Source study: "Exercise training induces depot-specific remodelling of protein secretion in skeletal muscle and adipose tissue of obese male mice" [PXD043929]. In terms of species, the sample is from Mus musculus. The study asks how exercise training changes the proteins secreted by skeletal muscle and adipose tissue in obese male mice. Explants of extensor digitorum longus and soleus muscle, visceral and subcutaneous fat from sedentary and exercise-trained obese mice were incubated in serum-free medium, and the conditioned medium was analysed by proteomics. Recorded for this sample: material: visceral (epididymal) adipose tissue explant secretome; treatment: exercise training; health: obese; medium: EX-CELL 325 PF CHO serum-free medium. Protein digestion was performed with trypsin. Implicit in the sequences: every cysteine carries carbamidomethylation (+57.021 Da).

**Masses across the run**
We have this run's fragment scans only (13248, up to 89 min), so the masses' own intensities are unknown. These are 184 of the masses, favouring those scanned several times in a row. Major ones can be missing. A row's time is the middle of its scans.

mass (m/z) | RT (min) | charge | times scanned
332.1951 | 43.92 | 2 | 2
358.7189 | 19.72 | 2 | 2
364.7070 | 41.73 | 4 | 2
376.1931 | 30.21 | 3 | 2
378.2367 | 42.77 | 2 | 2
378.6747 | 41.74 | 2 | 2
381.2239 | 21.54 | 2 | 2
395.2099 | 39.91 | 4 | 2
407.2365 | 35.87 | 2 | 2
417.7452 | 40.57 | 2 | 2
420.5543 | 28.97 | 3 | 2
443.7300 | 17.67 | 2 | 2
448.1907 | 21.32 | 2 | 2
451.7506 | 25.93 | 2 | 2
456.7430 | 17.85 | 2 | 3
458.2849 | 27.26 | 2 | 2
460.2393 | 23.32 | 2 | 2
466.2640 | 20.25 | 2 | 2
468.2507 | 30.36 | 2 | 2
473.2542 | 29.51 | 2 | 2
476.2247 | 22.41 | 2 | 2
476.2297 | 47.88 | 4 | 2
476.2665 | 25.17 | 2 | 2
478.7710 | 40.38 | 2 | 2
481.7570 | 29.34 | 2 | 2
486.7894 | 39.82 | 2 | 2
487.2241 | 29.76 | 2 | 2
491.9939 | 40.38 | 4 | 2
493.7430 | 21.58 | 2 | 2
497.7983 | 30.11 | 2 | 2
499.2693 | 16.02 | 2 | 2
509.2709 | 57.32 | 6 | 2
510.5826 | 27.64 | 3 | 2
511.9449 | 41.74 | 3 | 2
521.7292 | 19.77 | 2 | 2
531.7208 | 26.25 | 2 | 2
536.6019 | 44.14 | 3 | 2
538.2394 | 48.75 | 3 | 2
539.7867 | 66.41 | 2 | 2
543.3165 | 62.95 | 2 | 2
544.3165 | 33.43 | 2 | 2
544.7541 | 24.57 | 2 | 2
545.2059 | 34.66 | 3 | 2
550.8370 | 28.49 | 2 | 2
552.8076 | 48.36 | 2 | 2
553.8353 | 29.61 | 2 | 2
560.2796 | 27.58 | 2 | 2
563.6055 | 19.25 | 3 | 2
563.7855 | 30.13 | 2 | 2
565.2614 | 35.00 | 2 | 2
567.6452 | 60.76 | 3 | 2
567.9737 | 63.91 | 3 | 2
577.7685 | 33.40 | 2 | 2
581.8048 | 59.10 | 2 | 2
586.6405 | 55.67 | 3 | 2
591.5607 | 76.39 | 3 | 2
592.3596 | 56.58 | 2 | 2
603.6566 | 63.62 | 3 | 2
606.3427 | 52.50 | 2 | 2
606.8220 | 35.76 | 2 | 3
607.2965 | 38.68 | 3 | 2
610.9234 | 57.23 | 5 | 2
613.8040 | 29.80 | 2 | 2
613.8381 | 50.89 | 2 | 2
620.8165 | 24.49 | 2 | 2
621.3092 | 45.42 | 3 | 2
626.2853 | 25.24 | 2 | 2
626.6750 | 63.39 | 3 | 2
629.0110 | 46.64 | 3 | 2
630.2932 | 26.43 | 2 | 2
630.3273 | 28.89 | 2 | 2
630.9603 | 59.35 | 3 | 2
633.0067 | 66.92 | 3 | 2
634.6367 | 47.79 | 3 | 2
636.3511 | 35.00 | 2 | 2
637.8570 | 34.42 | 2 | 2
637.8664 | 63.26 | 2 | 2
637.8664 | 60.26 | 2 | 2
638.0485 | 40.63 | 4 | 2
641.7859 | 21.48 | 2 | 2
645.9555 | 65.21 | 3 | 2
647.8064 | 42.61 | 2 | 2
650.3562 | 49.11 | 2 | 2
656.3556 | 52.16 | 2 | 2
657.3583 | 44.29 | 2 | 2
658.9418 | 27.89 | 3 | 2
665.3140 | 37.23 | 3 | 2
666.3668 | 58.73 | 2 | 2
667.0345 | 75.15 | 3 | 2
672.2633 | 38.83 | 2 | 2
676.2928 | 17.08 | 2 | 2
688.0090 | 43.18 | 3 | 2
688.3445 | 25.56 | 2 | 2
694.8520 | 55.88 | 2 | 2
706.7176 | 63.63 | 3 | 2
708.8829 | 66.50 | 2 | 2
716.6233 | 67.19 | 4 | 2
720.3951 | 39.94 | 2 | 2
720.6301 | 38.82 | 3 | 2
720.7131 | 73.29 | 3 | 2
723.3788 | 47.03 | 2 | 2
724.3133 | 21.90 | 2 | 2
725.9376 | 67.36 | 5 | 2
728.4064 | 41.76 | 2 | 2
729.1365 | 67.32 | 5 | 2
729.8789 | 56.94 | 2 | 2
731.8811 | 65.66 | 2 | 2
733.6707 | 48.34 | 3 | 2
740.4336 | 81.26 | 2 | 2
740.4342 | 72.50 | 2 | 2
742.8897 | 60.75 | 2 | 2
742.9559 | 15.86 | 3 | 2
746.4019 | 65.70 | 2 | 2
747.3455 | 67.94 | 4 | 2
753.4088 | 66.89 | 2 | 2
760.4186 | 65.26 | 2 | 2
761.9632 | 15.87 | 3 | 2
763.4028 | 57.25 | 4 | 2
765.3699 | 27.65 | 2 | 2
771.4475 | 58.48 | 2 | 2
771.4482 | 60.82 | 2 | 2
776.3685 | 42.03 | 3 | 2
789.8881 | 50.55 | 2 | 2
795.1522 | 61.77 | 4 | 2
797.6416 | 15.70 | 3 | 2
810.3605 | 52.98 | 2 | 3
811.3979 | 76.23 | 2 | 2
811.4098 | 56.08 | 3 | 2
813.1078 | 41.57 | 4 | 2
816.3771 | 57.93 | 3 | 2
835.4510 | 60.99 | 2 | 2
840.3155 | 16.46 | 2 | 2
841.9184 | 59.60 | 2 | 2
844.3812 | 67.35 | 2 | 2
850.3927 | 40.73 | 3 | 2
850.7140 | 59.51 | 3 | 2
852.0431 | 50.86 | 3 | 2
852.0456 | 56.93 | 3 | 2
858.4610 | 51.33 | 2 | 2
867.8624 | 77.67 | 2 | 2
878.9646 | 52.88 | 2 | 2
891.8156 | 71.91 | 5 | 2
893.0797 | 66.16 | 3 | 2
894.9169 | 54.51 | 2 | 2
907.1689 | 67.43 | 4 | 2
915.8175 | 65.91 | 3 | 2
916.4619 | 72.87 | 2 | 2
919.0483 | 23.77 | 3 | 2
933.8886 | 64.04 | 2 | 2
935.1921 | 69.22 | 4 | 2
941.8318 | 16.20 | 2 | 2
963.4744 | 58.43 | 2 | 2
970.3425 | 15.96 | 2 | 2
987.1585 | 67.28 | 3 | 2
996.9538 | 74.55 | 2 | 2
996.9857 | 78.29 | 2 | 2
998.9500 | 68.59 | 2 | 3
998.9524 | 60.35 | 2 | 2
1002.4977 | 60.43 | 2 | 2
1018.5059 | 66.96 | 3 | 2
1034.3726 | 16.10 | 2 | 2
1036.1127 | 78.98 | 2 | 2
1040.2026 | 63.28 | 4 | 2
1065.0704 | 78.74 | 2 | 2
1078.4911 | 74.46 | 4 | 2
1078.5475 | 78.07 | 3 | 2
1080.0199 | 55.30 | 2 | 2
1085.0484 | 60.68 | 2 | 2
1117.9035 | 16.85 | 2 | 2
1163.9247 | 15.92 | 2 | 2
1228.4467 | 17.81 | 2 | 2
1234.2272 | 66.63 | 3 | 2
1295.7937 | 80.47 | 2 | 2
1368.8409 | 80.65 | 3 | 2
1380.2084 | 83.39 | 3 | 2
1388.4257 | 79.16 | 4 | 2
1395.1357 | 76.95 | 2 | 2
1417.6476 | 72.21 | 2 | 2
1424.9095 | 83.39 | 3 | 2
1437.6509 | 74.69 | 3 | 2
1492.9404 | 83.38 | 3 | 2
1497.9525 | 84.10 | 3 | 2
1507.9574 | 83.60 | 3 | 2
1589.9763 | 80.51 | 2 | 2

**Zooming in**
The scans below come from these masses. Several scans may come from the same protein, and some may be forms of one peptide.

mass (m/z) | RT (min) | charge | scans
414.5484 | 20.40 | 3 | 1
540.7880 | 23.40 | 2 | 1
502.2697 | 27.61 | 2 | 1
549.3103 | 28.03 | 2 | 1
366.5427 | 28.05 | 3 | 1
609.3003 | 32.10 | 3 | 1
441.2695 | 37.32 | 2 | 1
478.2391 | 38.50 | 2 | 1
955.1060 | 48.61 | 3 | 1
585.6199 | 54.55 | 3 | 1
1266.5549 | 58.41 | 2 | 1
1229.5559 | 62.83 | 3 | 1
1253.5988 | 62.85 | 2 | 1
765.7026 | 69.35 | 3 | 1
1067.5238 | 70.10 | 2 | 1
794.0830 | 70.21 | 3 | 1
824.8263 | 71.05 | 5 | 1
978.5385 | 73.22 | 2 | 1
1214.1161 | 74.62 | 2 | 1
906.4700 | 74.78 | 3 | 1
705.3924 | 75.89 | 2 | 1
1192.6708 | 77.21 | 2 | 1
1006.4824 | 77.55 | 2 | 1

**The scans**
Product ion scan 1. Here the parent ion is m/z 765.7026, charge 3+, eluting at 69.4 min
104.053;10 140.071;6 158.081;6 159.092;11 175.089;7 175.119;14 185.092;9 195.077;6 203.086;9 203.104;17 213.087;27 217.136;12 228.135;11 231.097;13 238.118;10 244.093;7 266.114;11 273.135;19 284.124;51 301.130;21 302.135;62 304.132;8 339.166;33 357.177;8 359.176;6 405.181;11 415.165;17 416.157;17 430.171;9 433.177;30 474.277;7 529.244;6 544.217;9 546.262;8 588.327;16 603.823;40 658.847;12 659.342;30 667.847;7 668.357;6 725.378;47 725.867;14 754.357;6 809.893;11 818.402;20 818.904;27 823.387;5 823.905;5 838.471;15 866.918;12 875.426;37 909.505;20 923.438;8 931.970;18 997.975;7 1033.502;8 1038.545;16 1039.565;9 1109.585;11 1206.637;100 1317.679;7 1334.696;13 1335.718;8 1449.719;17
Putative peptide: ETAMINWDQPAEAIHNWIR (secure)
Protein: Cytosolic 10-formyltetrahydrofolate dehydrogenase (Aldh1l1, Q8R0Y6)
Peak assignments:
175.12	y1
474.28	y3
588.33	y4
725.38	y5
838.47	y6
909.51	y7
1038.55	y8
1109.59	y9
1206.64	y10
603.82	y10^2+
1334.70	y11
667.85	y11^2+
1449.72	y12
818.40	y13^2+
875.43	y14^2+
931.97	y15^2+
231.10	b2
302.14	b3
433.18	b4
546.26	b5
1317.68	y11-NH3
658.85	y11-H2O^2+
659.34	y11-NH3^2+
809.89	y13-NH3^2+
866.92	y14-NH3^2+
213.09	b2-H2O
284.12	b3-H2O
415.17	b4-H2O
203.10	a2
405.18	a4
175.09	AM-CO internal
203.09	AM internal
228.14	IN internal
244.09	DQ internal
273.14	NW-CO internal
301.13	NW internal
304.13	TAM internal
359.18	MIN internal
416.16	NWD internal
430.17	WDQ internal
529.24	INWD internal
544.22	NWDQ internal
104.05	imm M
159.09	imm W
818.90	y13^2+ 13C

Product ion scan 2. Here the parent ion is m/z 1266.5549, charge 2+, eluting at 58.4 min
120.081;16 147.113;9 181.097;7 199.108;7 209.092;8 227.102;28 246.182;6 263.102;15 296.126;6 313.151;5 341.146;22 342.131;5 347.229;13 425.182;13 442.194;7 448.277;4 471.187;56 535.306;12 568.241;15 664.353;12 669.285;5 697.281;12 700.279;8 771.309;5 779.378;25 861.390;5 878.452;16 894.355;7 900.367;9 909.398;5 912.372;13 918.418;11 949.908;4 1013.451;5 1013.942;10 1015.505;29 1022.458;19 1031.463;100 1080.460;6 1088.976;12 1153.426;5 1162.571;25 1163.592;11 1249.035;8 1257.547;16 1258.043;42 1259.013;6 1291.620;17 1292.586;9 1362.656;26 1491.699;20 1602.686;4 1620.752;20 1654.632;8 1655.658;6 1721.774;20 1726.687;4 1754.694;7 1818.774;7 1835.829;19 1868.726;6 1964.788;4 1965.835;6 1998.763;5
Putative peptide: [Gln->pyro-Glu]-QPFDPENTEEAEFHVDESTTVK (secure)
Protein: Alpha-1-antitrypsin 1-4 (Serpina1d, Q00897)
Peak assignments:
147.11	y1
246.18	y2
347.23	y3
448.28	y4
535.31	y5
664.35	y6
779.38	y7
878.45	y8
1015.51	y9
1162.57	y10
1291.62	y11
1362.66	y12
1491.70	y13
1620.75	y14
1721.77	y15
861.39	y15^2+
1835.83	y16
918.42	y16^2+
1031.46	y18^2+
1088.98	y19^2+
209.09	b2
471.19	b4
568.24	b5
697.28	b6
912.37	b8
1022.46	y18-H2O^2+
1080.46	y19-NH3^2+
894.36	b8-H2O
1153.43	b10-NH3
181.10	a2
669.29	a6
1257.55	prec-H2O^2+
1258.04	prec-NH3^2+
199.11	PE-CO internal
227.10	PE internal
263.10	FD internal
341.15	PEN internal
342.13	DPE internal
442.19	PENT internal
700.28	PENTEE internal
120.08	imm F

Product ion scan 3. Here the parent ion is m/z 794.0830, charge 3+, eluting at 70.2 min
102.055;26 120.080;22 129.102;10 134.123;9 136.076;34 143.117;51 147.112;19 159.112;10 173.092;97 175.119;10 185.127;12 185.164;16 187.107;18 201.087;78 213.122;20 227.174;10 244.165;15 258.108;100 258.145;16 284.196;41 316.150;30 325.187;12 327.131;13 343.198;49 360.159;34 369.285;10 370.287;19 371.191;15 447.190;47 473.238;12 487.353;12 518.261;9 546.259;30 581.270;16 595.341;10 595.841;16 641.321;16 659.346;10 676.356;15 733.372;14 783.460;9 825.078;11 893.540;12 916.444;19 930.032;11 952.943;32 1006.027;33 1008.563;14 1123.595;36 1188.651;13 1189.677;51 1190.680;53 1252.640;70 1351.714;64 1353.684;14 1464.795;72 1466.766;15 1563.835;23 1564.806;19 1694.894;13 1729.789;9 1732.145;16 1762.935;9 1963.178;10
Putative peptide: AEGISVEMVIVEDDSAFTVLKK (secure)
Protein: Triokinase/FMN cyclase (Tkfc, Q8VC30)
Peak assignments:
147.11	y1
487.35	y4
893.54	y8
1008.56	y9
1123.60	y10
1252.64	y11
1351.71	y12
676.36	y12^2+
1464.80	y13
1563.84	y14
1694.89	y15
201.09	b2
258.11	b3
371.19	b4
916.44	b9
129.10	y1-H2O
173.09	a2
343.20	a4
159.11	SV-CO internal
187.11	SV internal
258.15	GIS internal
316.15	SVE internal
360.16	VEM internal
447.19	SVEM internal
473.24	EMVI internal
102.06	imm E
120.08	imm F

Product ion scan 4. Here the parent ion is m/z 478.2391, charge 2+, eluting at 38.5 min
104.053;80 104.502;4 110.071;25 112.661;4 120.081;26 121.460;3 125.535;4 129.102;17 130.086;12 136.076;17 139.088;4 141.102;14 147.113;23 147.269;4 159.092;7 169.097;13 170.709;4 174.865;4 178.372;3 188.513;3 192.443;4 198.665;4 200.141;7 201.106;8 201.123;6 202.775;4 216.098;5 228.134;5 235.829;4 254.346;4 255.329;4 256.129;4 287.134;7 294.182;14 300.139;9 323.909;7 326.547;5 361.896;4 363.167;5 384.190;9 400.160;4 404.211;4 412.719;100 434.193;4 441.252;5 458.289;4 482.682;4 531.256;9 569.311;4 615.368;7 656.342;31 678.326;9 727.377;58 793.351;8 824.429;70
Putative peptide: MPASQFFK (secure)
Protein: Cytosolic 10-formyltetrahydrofolate dehydrogenase (Aldh1l1, Q8R0Y6)
Peak assignments:
147.11	y1
294.18	y2
441.25	y3
569.31	y4
656.34	y5
727.38	y6
824.43	y7
412.72	y7^2+
300.14	b3
129.10	y1-H2O
130.09	y1-NH3
404.21	y7-NH3^2+
201.11	a2
141.10	PA-CO internal
169.10	PA internal
216.10	SQ internal
256.13	PAS internal
287.13	ASQ internal
363.17	SQF internal
384.19	PASQ internal
531.26	PASQF internal
678.33	PASQFF internal
104.05	imm M
120.08	imm F

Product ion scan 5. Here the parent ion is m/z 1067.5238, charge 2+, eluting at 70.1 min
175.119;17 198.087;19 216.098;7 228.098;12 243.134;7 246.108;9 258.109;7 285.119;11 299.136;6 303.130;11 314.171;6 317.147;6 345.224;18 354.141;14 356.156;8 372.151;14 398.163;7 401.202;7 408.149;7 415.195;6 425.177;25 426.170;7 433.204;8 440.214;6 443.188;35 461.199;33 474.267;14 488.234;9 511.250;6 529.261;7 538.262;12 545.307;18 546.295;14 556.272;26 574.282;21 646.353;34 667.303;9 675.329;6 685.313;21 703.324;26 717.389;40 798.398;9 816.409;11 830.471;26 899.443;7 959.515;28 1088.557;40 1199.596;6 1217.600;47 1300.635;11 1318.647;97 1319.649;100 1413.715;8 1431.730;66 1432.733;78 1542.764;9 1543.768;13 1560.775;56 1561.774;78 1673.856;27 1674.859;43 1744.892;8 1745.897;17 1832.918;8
Putative peptide: GSASSALELTEEELATAEAVR (secure)
Protein: Cytosolic 10-formyltetrahydrofolate dehydrogenase (Aldh1l1, Q8R0Y6)
Peak assignments:
175.12	y1
345.22	y3
474.27	y4
545.31	y5
646.35	y6
717.39	y7
830.47	y8
959.52	y9
1088.56	y10
1217.60	y11
1318.65	y12
1431.73	y13
1560.78	y14
1673.86	y15
1744.89	y16
216.10	b3
303.13	b4
461.20	b6
574.28	b7
703.32	b8
816.41	b9
1199.60	y11-H2O
1300.64	y12-H2O
1413.72	y13-H2O
1542.76	y14-H2O
198.09	b3-H2O
285.12	b4-H2O
372.15	b5-H2O
443.19	b6-H2O
556.27	b7-H2O
685.31	b8-H2O
798.40	b9-H2O
899.44	b10-H2O
433.20	a6
675.33	a8
228.10	SAS-H2O internal
243.13	LE internal
246.11	SAS internal
314.17	ALE internal
317.15	ASSA internal
401.20	SALE internal
1319.65	y12 13C
1432.73	y13 13C
1543.77	y14-H2O 13C
1561.77	y14 13C
1674.86	y15 13C

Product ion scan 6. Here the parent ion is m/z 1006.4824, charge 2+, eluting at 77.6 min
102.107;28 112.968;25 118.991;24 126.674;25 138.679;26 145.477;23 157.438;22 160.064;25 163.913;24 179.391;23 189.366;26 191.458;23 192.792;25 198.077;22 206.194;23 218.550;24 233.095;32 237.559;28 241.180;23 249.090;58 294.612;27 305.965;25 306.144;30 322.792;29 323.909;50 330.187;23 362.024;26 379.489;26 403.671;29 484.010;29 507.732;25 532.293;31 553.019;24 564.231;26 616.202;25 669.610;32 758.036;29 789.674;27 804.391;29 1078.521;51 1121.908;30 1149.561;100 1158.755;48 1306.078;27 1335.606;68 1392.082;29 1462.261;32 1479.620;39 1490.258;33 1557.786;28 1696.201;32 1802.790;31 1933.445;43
Putative peptide: TM[Oxidation]LDSLWAAAQEFQAWK (probable)
Protein: Triokinase/FMN cyclase (Tkfc, Q8VC30)
Peak assignments:
532.29	y4
1078.52	y9
1149.56	y10
249.09	b2
564.23	b5

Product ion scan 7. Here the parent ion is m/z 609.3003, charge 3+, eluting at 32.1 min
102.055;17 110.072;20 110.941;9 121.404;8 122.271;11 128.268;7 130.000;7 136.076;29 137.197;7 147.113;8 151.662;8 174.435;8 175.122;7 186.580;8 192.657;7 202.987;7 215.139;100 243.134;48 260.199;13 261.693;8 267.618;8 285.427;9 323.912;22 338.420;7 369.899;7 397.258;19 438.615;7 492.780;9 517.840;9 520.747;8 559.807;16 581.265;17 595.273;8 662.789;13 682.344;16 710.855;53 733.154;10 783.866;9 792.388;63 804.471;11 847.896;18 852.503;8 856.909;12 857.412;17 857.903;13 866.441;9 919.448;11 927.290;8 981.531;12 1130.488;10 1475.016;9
Putative peptide: LEYGGMGHEVQVEHIK (secure)
Protein: Carboxymethylenebutenolidase homolog (Cmbl, Q8R1G2)
Peak assignments:
147.11	y1
260.20	y2
397.26	y3
852.50	y7
981.53	y8
559.81	y9^2+
682.34	y12^2+
710.86	y13^2+
792.39	y14^2+
856.91	y15^2+
243.13	b2
783.87	b14^2+
847.90	y15-H2O^2+
215.14	a2
102.06	imm E
110.07	imm H
136.08	imm Y
857.41	y15^2+ 13C

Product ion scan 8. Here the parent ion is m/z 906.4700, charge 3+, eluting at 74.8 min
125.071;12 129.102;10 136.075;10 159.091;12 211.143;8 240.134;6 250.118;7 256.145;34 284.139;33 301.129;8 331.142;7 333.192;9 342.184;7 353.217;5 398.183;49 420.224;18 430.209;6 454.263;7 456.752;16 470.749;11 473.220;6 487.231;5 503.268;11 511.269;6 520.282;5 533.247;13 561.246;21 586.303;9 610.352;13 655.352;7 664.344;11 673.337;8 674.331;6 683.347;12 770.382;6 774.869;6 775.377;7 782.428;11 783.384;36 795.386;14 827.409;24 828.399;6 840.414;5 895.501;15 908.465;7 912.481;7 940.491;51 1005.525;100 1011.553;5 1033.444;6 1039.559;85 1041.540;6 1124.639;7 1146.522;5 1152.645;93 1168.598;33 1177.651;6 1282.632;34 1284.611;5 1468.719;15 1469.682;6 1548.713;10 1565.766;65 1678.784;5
Putative peptide: KEPVGVCGIVIPWNYPLMMLSWK (secure)
Protein: Cytosolic 10-formyltetrahydrofolate dehydrogenase (Aldh1l1, Q8R0Y6)
Peak assignments:
333.19	y2
420.22	y3
664.34	y5
795.39	y6
908.47	y7
1005.53	y8
503.27	y8^2+
1168.60	y9
1282.63	y10
1468.72	y11
1565.77	y12
783.38	y12^2+
454.26	b4
256.15	b5^2+
610.35	b6
770.38	b7
827.41	b8
940.49	b9
470.75	b9^2+
1039.56	b10
520.28	b10^2+
1152.65	b11
129.10	y1-H2O
1548.71	y12-NH3
774.87	y12-NH3^2+
240.13	b2-H2O
211.14	IP internal
284.14	PW internal
301.13	WN internal
331.14	CGI internal
342.18	PLM internal
353.22	PVGV internal
398.18	PWN internal
430.21	VCGI internal
511.27	IPWN internal
561.25	PWNY internal
673.34	PLMMLS internal
136.08	imm Y
159.09	imm W
775.38	y12-NH3^2+ 13C

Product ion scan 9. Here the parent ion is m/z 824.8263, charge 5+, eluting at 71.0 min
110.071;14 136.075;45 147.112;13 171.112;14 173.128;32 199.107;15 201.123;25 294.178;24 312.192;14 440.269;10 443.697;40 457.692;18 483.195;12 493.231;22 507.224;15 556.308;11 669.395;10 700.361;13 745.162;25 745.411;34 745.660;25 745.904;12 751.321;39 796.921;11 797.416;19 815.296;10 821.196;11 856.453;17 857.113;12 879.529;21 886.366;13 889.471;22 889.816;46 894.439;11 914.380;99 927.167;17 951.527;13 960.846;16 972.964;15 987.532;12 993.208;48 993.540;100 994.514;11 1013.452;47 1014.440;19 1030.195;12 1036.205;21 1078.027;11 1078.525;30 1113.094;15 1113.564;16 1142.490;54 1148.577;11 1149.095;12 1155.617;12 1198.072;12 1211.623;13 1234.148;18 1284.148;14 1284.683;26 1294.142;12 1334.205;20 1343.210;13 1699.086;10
Putative peptide: VMDHPGNYVEPTIVTGLAHDAPIVHQ[Deamidated]ETFAPILYVFK (uncertain) / VMDHPGNYVEPTIVTGLAHDAPIVHQETFAPILYVFK picked at isotope +1 (outside chance)
Protein: Alpha-aminoadipic semialdehyde dehydrogenase (Aldh7a1, Q9DBF1), if the peptide is right
Peak assignments (first sequence):
147.11	y1
294.18	y2
556.31	y4
669.40	y5
879.53	y7
440.27	y7^2+
797.42	y13^2+
987.53	y17^2+
1113.56	y19^2+
1149.10	y20^2+
1234.15	y22^2+
1284.68	y23^2+
1334.21	y24^2+
889.82	y24^3+
993.54	y27^3+
483.20	b4
751.32	b7
914.38	b8
457.69	b8^2+
1013.45	b9
507.22	b9^2+
1142.49	b10
171.11	GL internal
173.13	VT-CO internal
199.11	PT internal
201.12	VT internal
312.19	PTI internal
110.07	imm H
136.08	imm Y

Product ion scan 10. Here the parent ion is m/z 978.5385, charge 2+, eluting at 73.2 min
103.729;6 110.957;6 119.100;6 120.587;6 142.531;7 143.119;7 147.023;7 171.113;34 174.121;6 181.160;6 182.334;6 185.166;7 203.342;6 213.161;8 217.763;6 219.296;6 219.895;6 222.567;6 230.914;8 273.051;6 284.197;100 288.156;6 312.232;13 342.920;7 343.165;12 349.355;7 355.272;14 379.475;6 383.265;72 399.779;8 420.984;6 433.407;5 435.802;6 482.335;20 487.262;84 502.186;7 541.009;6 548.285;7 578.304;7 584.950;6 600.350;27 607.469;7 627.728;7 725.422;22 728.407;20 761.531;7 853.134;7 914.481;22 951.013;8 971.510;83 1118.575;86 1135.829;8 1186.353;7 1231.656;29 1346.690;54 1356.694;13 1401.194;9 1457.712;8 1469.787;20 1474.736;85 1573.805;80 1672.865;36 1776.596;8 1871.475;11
Putative peptide: AVIVVQDIFGWQLPNTR (secure)
Protein: Carboxymethylenebutenolidase homolog (Cmbl, Q8R1G2)
Peak assignments:
487.26	y4
600.35	y5
728.41	y6
914.48	y7
971.51	y8
1118.58	y9
1231.66	y10
1346.69	y11
1474.74	y12
1573.81	y13
1672.87	y14
171.11	b2
284.20	b3
383.27	b4
482.34	b5
725.42	b7
1469.79	b13
1457.71	y12-NH3
143.12	a2
355.27	a4
185.17	VI-CO internal
213.16	VI internal

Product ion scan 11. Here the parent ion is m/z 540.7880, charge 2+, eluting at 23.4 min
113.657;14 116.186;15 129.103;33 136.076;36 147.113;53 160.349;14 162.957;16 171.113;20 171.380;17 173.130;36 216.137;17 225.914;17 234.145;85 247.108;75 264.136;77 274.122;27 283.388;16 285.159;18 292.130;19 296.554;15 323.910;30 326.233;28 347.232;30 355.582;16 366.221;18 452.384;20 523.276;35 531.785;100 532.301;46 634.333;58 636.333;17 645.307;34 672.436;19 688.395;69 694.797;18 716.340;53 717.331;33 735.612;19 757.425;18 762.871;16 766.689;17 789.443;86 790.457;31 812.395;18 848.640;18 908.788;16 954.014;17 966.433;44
Putative peptide: QYTGVNAISK (secure)
Protein: Actin-related protein 3 (Actr3, Q99JY9)
Peak assignments:
147.11	y1
234.15	y2
347.23	y3
532.30	y5
688.40	y7
789.44	y8
292.13	b2
129.10	y1-H2O
216.14	y2-H2O
274.12	b2-H2O
645.31	b6-H2O
716.34	b7-H2O
717.33	b7-NH3
264.14	a2
531.79	prec-H2O^2+
136.08	imm Y

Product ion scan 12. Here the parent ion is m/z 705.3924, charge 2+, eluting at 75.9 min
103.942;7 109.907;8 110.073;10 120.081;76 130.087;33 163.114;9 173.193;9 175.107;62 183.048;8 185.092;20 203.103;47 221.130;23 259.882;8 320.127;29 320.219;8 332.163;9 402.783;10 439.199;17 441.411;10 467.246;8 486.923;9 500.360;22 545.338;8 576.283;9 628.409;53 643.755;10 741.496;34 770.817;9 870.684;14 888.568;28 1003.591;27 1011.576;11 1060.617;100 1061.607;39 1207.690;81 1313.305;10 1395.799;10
Putative peptide: TTFGDFIQLLVR (secure)
Protein: Cytosolic 10-formyltetrahydrofolate dehydrogenase (Aldh1l1, Q8R0Y6)
Peak assignments:
500.36	y4
628.41	y5
741.50	y6
888.57	y7
1003.59	y8
1060.62	y9
1207.69	y10
203.10	b2
185.09	b2-H2O
332.16	b3-H2O
175.11	a2
320.13	FGD internal
120.08	imm F

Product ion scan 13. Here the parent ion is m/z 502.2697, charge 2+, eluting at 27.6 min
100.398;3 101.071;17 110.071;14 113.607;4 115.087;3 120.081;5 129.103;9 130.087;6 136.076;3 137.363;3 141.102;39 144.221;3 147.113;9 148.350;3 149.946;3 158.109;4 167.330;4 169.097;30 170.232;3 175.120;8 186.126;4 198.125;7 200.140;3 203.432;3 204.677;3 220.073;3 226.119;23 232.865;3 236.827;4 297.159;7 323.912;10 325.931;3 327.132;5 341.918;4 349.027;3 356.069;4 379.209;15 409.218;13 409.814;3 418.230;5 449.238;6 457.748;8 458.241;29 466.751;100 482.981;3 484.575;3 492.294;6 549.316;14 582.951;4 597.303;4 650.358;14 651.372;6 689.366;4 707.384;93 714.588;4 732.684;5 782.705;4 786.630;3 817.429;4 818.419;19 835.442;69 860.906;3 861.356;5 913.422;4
Putative peptide: none found

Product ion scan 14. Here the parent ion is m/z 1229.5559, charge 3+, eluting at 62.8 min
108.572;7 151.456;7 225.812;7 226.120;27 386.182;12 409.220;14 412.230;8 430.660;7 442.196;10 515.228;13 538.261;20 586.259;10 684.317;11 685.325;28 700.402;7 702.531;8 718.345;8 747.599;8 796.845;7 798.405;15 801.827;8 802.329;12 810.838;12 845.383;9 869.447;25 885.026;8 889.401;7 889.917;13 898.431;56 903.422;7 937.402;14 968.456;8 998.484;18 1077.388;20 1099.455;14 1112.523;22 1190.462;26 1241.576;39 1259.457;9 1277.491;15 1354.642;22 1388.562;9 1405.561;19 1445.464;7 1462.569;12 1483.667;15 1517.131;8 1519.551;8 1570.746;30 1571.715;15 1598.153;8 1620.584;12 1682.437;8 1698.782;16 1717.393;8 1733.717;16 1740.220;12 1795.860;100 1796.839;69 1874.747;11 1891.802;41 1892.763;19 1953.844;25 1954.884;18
Putative peptide: TFHEASEDCISQGGTLGTPQSELENEALFEYAR (secure)
Protein: Tetranectin (Clec3b, P43025)
Peak assignments:
409.22	y3
538.26	y4
685.33	y5
798.41	y6
869.45	y7
998.48	y8
1112.52	y9
1241.58	y10
1354.64	y11
1570.75	y13
1698.78	y14
1795.86	y15
898.43	y15^2+
386.18	b3
515.23	b4
586.26	b5
802.33	b7
1077.39	b9
1190.46	b10
1277.49	b11
1405.56	b12
1462.57	b13
810.84	b15^2+
1733.72	b16
1891.80	b18
889.40	y15-H2O^2+
889.92	y15-NH3^2+
968.46	y17-H2O^2+
1388.56	b12-NH3
801.83	b15-H2O^2+
1874.75	b18-NH3
937.40	b18-H2O^2+
684.32	PQSELE internal

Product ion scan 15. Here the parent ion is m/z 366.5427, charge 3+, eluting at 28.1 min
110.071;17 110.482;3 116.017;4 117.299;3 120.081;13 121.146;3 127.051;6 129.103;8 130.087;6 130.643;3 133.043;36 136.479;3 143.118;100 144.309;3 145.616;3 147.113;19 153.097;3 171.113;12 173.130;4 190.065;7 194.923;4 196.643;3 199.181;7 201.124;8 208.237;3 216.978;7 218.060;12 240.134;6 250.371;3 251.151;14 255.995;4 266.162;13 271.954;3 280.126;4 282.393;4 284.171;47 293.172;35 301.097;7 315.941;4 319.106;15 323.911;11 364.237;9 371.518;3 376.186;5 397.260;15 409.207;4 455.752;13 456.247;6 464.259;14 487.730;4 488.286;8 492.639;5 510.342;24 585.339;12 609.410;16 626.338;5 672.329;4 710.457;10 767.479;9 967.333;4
Putative peptide: GLCGTVLIHK (secure)
Protein: Triokinase/FMN cyclase (Tkfc, Q8VC30)
Peak assignments:
147.11	y1
284.17	y2
397.26	y3
510.34	y4
609.41	y5
710.46	y6
767.48	y7
464.26	y8^2+
171.11	b2
129.10	y1-H2O
130.09	y1-NH3
266.16	y2-H2O
143.12	a2
173.13	TV-CO internal
190.07	CG-CO internal
201.12	TV internal
218.06	CG internal
251.15	IH internal
301.10	CGT-H2O internal
319.11	CGT internal
364.24	LIH internal
110.07	imm H
133.04	imm C(cam)

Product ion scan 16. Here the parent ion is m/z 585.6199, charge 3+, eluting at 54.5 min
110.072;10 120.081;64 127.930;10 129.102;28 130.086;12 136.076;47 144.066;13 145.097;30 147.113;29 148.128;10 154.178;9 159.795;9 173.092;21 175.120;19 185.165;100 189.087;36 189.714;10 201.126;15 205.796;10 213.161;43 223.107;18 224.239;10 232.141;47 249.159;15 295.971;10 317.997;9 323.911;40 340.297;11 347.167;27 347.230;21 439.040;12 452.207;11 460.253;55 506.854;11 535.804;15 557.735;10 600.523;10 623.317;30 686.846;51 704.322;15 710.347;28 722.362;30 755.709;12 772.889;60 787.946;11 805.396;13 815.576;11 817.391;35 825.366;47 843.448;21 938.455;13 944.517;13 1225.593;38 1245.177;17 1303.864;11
Putative peptide: DTTEKELLDSYIDGR (secure)
Protein: Prothrombin (F2, P19221)
Peak assignments:
175.12	y1
232.14	y2
347.17	y3
460.25	y4
623.32	y5
710.35	y6
825.37	y7
938.46	y8
704.32	b6
817.39	b7
189.09	a2
136.08	imm Y

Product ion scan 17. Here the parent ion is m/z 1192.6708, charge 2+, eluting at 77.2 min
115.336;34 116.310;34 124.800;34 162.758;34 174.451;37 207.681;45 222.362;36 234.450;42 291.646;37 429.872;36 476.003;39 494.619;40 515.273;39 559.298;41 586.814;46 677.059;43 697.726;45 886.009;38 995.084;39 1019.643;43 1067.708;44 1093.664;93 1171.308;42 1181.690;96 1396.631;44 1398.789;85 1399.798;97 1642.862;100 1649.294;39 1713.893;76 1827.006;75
Putative peptide: GMLTGVIAGSVFASPPVGSILAAIR (uncertain)
Protein: Triokinase/FMN cyclase (Tkfc, Q8VC30), if the peptide is right
Peak assignments:
1093.66	y11
1398.79	y14
559.30	b6
1399.80	y14 13C

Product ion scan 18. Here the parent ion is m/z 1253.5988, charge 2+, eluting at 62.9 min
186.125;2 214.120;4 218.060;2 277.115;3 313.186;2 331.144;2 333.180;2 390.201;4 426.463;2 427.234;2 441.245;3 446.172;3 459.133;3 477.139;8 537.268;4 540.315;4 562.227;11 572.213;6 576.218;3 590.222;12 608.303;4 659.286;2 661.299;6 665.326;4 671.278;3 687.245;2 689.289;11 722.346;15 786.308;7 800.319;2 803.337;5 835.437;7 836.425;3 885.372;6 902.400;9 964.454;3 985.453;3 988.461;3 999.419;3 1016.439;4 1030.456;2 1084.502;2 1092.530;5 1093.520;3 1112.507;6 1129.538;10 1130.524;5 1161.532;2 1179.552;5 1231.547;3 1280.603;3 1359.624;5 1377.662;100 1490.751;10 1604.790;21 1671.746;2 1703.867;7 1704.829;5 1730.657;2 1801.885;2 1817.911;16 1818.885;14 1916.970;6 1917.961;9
Putative peptide: GSDCGIVNVNIPTSGAEIGGAFGGEK (secure)
Protein: Alpha-aminoadipic semialdehyde dehydrogenase (Aldh7a1, Q9DBF1)
Peak assignments:
333.18	y3
390.20	y4
537.27	y5
608.30	y6
665.33	y7
722.35	y8
835.44	y9
964.45	y10
1092.53	y12
1179.55	y13
1280.60	y14
1377.66	y15
1490.75	y16
1604.79	y17
1703.87	y18
1817.91	y19
1916.97	y20
477.14	b5
590.22	b6
689.29	b7
803.34	b8
902.40	b9
1016.44	b10
1129.54	b11
1671.75	b17
1161.53	y13-H2O
459.13	b5-H2O
572.21	b6-H2O
671.28	b7-H2O
786.31	b8-NH3
885.37	b9-NH3
999.42	b10-NH3
1112.51	b11-NH3
562.23	a6
661.30	a7
186.13	VN-CO internal
214.12	VN internal
218.06	CG internal
313.19	VNV internal
331.14	CGI internal
441.25	NVNI internal
446.17	DCGI internal
1917.96	y20 13C

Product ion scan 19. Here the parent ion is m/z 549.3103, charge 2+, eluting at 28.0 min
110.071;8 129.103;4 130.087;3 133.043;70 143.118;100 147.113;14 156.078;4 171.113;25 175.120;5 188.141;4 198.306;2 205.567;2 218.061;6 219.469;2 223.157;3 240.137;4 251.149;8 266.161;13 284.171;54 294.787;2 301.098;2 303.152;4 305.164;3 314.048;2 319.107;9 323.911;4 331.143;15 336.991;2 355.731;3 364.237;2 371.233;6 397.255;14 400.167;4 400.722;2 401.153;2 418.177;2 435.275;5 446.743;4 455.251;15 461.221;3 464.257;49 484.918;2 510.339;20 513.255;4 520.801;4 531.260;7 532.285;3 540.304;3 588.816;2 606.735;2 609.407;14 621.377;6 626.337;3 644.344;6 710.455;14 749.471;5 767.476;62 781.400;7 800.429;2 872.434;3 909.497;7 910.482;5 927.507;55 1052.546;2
Same neutral mass as scan 15, in a different charge state and at about the same time. Recurring here: scan 15's y1, y2, y3, y4, y5, y6, y7 and y8^2+.
Putative peptide: GLCGTVLIHK (secure)
Protein: Triokinase/FMN cyclase (Tkfc, Q8VC30)
Peak assignments:
147.11	y1
284.17	y2
397.26	y3
510.34	y4
609.41	y5
710.46	y6
355.73	y6^2+
767.48	y7
927.51	y8
464.26	y8^2+
520.80	y9^2+
171.11	b2
331.14	b3
129.10	y1-H2O
130.09	y1-NH3
266.16	y2-H2O
749.47	y7-H2O
909.50	y8-H2O
910.48	y8-NH3
455.25	y8-H2O^2+
143.12	a2
303.15	a3
540.30	prec-H2O^2+
218.06	CG internal
223.16	IH-CO internal
251.15	IH internal
301.10	CGT-H2O internal
319.11	CGT internal
418.18	CGTV internal
110.07	imm H
133.04	imm C(cam)

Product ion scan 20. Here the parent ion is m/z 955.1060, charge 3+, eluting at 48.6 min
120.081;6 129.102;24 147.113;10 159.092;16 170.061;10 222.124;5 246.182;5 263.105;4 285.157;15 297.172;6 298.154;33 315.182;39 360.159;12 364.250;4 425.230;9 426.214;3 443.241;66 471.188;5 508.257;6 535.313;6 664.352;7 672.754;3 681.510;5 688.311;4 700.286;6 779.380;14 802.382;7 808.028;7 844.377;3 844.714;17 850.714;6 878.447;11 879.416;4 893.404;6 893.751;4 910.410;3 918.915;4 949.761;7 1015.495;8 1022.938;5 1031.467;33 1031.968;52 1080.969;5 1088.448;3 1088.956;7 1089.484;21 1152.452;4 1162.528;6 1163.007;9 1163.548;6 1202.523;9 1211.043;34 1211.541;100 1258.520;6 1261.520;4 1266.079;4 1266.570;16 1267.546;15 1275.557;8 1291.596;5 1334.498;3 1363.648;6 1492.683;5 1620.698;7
Against scan 2, this peptide measures about 331.20 Da heavier. Shared peaks include that scan's y1, y2, y5, y6, y7, y8 and y18^2+. Shifted by that mass: scan 2's b4 to 802.38 (b6 here).
Putative peptide: WKQPFDPENTEEAEFHVDESTTVK (secure)
Protein: Alpha-1-antitrypsin 1-4 (Serpina1d, Q00897)
Peak assignments:
147.11	y1
246.18	y2
535.31	y5
664.35	y6
779.38	y7
878.45	y8
508.26	y9^2+
1031.47	y18^2+
1211.04	y21^2+
315.18	b2
443.24	b3
222.12	b3^2+
802.38	b6
129.10	y1-H2O
1202.52	y21-NH3^2+
297.17	b2-H2O
298.15	b2-NH3
425.23	b3-H2O
426.21	b3-NH3
263.11	FD internal
360.16	PFD internal
120.08	imm F
159.09	imm W
1031.97	y18^2+ 13C

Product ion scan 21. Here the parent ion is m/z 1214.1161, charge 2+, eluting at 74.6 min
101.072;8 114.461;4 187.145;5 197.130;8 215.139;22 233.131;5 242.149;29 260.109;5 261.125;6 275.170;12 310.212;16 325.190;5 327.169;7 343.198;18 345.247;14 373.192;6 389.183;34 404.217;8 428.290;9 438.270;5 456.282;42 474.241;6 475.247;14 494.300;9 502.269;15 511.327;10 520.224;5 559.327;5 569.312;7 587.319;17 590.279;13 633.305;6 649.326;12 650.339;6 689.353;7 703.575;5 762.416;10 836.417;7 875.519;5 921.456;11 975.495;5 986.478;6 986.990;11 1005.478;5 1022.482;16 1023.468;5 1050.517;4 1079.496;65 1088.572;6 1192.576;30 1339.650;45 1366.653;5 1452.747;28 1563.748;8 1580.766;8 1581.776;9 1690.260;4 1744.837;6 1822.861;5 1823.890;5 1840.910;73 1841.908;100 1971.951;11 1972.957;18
Putative peptide: LTLQMPYQLFIGGEFVDAEGAK (secure)
Protein: Cytosolic 10-formyltetrahydrofolate dehydrogenase (Aldh1l1, Q8R0Y6)
Peak assignments:
275.17	y3
404.22	y4
475.25	y5
590.28	y6
689.35	y7
836.42	y8
1022.48	y10
1079.50	y11
1192.58	y12
1339.65	y13
1452.75	y14
1580.77	y15
1840.91	y17
1971.95	y18
986.48	y18^2+
1050.52	y19^2+
215.14	b2
456.28	b4
587.32	b5
975.50	b8
1088.57	b9
1563.75	y15-NH3
1823.89	y17-NH3
197.13	b2-H2O
310.21	b3-H2O
438.27	b4-H2O
569.31	b5-H2O
187.15	a2
559.33	a5
233.13	PY-CO internal
242.15	LQ internal
260.11	QM internal
261.13	PY internal
343.20	TLQ internal
373.19	LQM internal
389.18	PYQ internal
474.24	TLQM internal
502.27	PYQL internal
520.22	QMPY internal
762.42	PYQLFI internal
101.07	imm Q
1581.78	y15 13C
1841.91	y17 13C
1972.96	y18 13C

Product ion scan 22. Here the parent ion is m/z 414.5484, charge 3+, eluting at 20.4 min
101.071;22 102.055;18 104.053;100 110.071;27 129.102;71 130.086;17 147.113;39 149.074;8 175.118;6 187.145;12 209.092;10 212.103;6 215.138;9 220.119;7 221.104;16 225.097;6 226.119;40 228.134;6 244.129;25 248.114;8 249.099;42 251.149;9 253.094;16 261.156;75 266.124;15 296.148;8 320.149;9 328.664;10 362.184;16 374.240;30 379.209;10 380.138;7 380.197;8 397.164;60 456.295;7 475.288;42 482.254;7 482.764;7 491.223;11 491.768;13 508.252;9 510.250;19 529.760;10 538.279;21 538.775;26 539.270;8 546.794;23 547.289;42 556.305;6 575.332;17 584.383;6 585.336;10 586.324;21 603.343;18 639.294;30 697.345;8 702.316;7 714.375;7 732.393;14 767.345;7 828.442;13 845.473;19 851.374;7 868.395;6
Putative peptide: MQHLEQTLNK (secure)
Protein: Alpha-1-antitrypsin 1-4 (Serpina1d, Q00897) (or a close relative)
Peak assignments:
147.11	y1
261.16	y2
374.24	y3
475.29	y4
603.34	y5
732.39	y6
845.47	y7
491.77	y8^2+
397.16	b3
510.25	b4
639.29	b5
320.15	b5^2+
767.35	b6
868.40	b7
129.10	y1-H2O
130.09	y1-NH3
244.13	y2-NH3
585.34	y5-H2O
586.32	y5-NH3
714.38	y6-H2O
828.44	y7-NH3
482.76	y8-H2O^2+
546.79	y9-H2O^2+
547.29	y9-NH3^2+
380.14	b3-NH3
851.37	b7-NH3
482.25	a4
187.15	TL-CO internal
215.14	TL internal
228.13	LN internal
251.15	HL internal
266.12	QH internal
379.21	QHL internal
508.25	QHLE internal
101.07	imm Q
102.06	imm E
104.05	imm M
110.07	imm H

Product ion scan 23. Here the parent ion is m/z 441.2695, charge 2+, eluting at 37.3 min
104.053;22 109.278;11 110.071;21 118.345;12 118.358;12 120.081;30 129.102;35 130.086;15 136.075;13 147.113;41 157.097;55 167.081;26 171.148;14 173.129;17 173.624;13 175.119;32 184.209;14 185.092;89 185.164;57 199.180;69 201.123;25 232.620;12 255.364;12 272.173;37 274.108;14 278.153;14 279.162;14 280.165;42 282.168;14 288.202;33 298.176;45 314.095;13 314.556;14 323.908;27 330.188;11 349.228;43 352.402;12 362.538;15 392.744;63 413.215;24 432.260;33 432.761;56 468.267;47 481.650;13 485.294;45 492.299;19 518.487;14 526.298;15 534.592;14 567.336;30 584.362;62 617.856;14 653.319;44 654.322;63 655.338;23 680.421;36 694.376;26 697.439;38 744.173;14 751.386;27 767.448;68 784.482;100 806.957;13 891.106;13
Putative peptide: none found

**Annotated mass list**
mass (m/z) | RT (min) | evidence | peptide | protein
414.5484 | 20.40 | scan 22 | MQHLEQTLNK | Serpina1d (or a close relative)
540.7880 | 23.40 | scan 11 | QYTGVNAISK | Actr3
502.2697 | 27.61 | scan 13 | no label | -
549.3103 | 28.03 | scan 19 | GLCGTVLIHK | Tkfc
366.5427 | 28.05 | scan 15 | GLCGTVLIHK | Tkfc
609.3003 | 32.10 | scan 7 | LEYGGMGHEVQVEHIK | Cmbl
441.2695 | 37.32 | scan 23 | no label | -
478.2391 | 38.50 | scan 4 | MPASQFFK | Aldh1l1
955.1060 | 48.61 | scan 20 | WKQPFDPENTEEAEFHVDESTTVK | Serpina1d
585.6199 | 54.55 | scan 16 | DTTEKELLDSYIDGR | F2
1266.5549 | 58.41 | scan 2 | [Gln->pyro-Glu]-QPFDPENTEEAEFHVDESTTVK | Serpina1d
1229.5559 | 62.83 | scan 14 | TFHEASEDCISQGGTLGTPQSELENEALFEYAR | Clec3b
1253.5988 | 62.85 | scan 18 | GSDCGIVNVNIPTSGAEIGGAFGGEK | Aldh7a1
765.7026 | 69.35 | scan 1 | ETAMINWDQPAEAIHNWIR | Aldh1l1
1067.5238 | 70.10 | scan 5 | GSASSALELTEEELATAEAVR | Aldh1l1
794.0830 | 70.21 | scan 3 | AEGISVEMVIVEDDSAFTVLKK | Tkfc
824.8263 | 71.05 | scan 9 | VMDHPGNYVEPTIVTGLAHDAPIVHQ[Deamidated]ETFAPILYVFK (uncertain) | Aldh7a1, if the peptide is right
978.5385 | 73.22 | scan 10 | AVIVVQDIFGWQLPNTR | Cmbl
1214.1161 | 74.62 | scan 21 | LTLQMPYQLFIGGEFVDAEGAK | Aldh1l1
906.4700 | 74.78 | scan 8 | KEPVGVCGIVIPWNYPLMMLSWK | Aldh1l1
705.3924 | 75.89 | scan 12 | TTFGDFIQLLVR | Aldh1l1
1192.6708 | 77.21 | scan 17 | GMLTGVIAGSVFASPPVGSILAAIR (uncertain) | Tkfc, if the peptide is right
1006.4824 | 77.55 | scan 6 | TM[Oxidation]LDSLWAAAQEFQAWK | Tkfc

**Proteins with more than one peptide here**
- Scans 1, 4, 5, 8, 12 and 21: 6 peptides of Cytosolic 10-formyltetrahydrofolate dehydrogenase (Aldh1l1, Q8R0Y6). These scans cover residues 207-225, 300-328, 382-393, 416-437 and 561-583 of its 902 residues.
- Scans 2, 20 and 22: 3 peptides of Alpha-1-antitrypsin 1-4 (Serpina1d, Q00897). These scans cover residues 212-235 and 278-287 of its 413 residues. 1 of the peptides could also come from a close relative.
- Scans 3, 6, 15 and 19: 3 peptides of Triokinase/FMN cyclase (Tkfc, Q8VC30). These scans cover residues 127-148, 153-162 and 494-510 of its 578 residues. Scan 17 may belong here too.
- Scans 7 and 10: 2 peptides of Carboxymethylenebutenolidase homolog (Cmbl, Q8R1G2). These scans cover residues 16-31 and 44-60 of its 245 residues.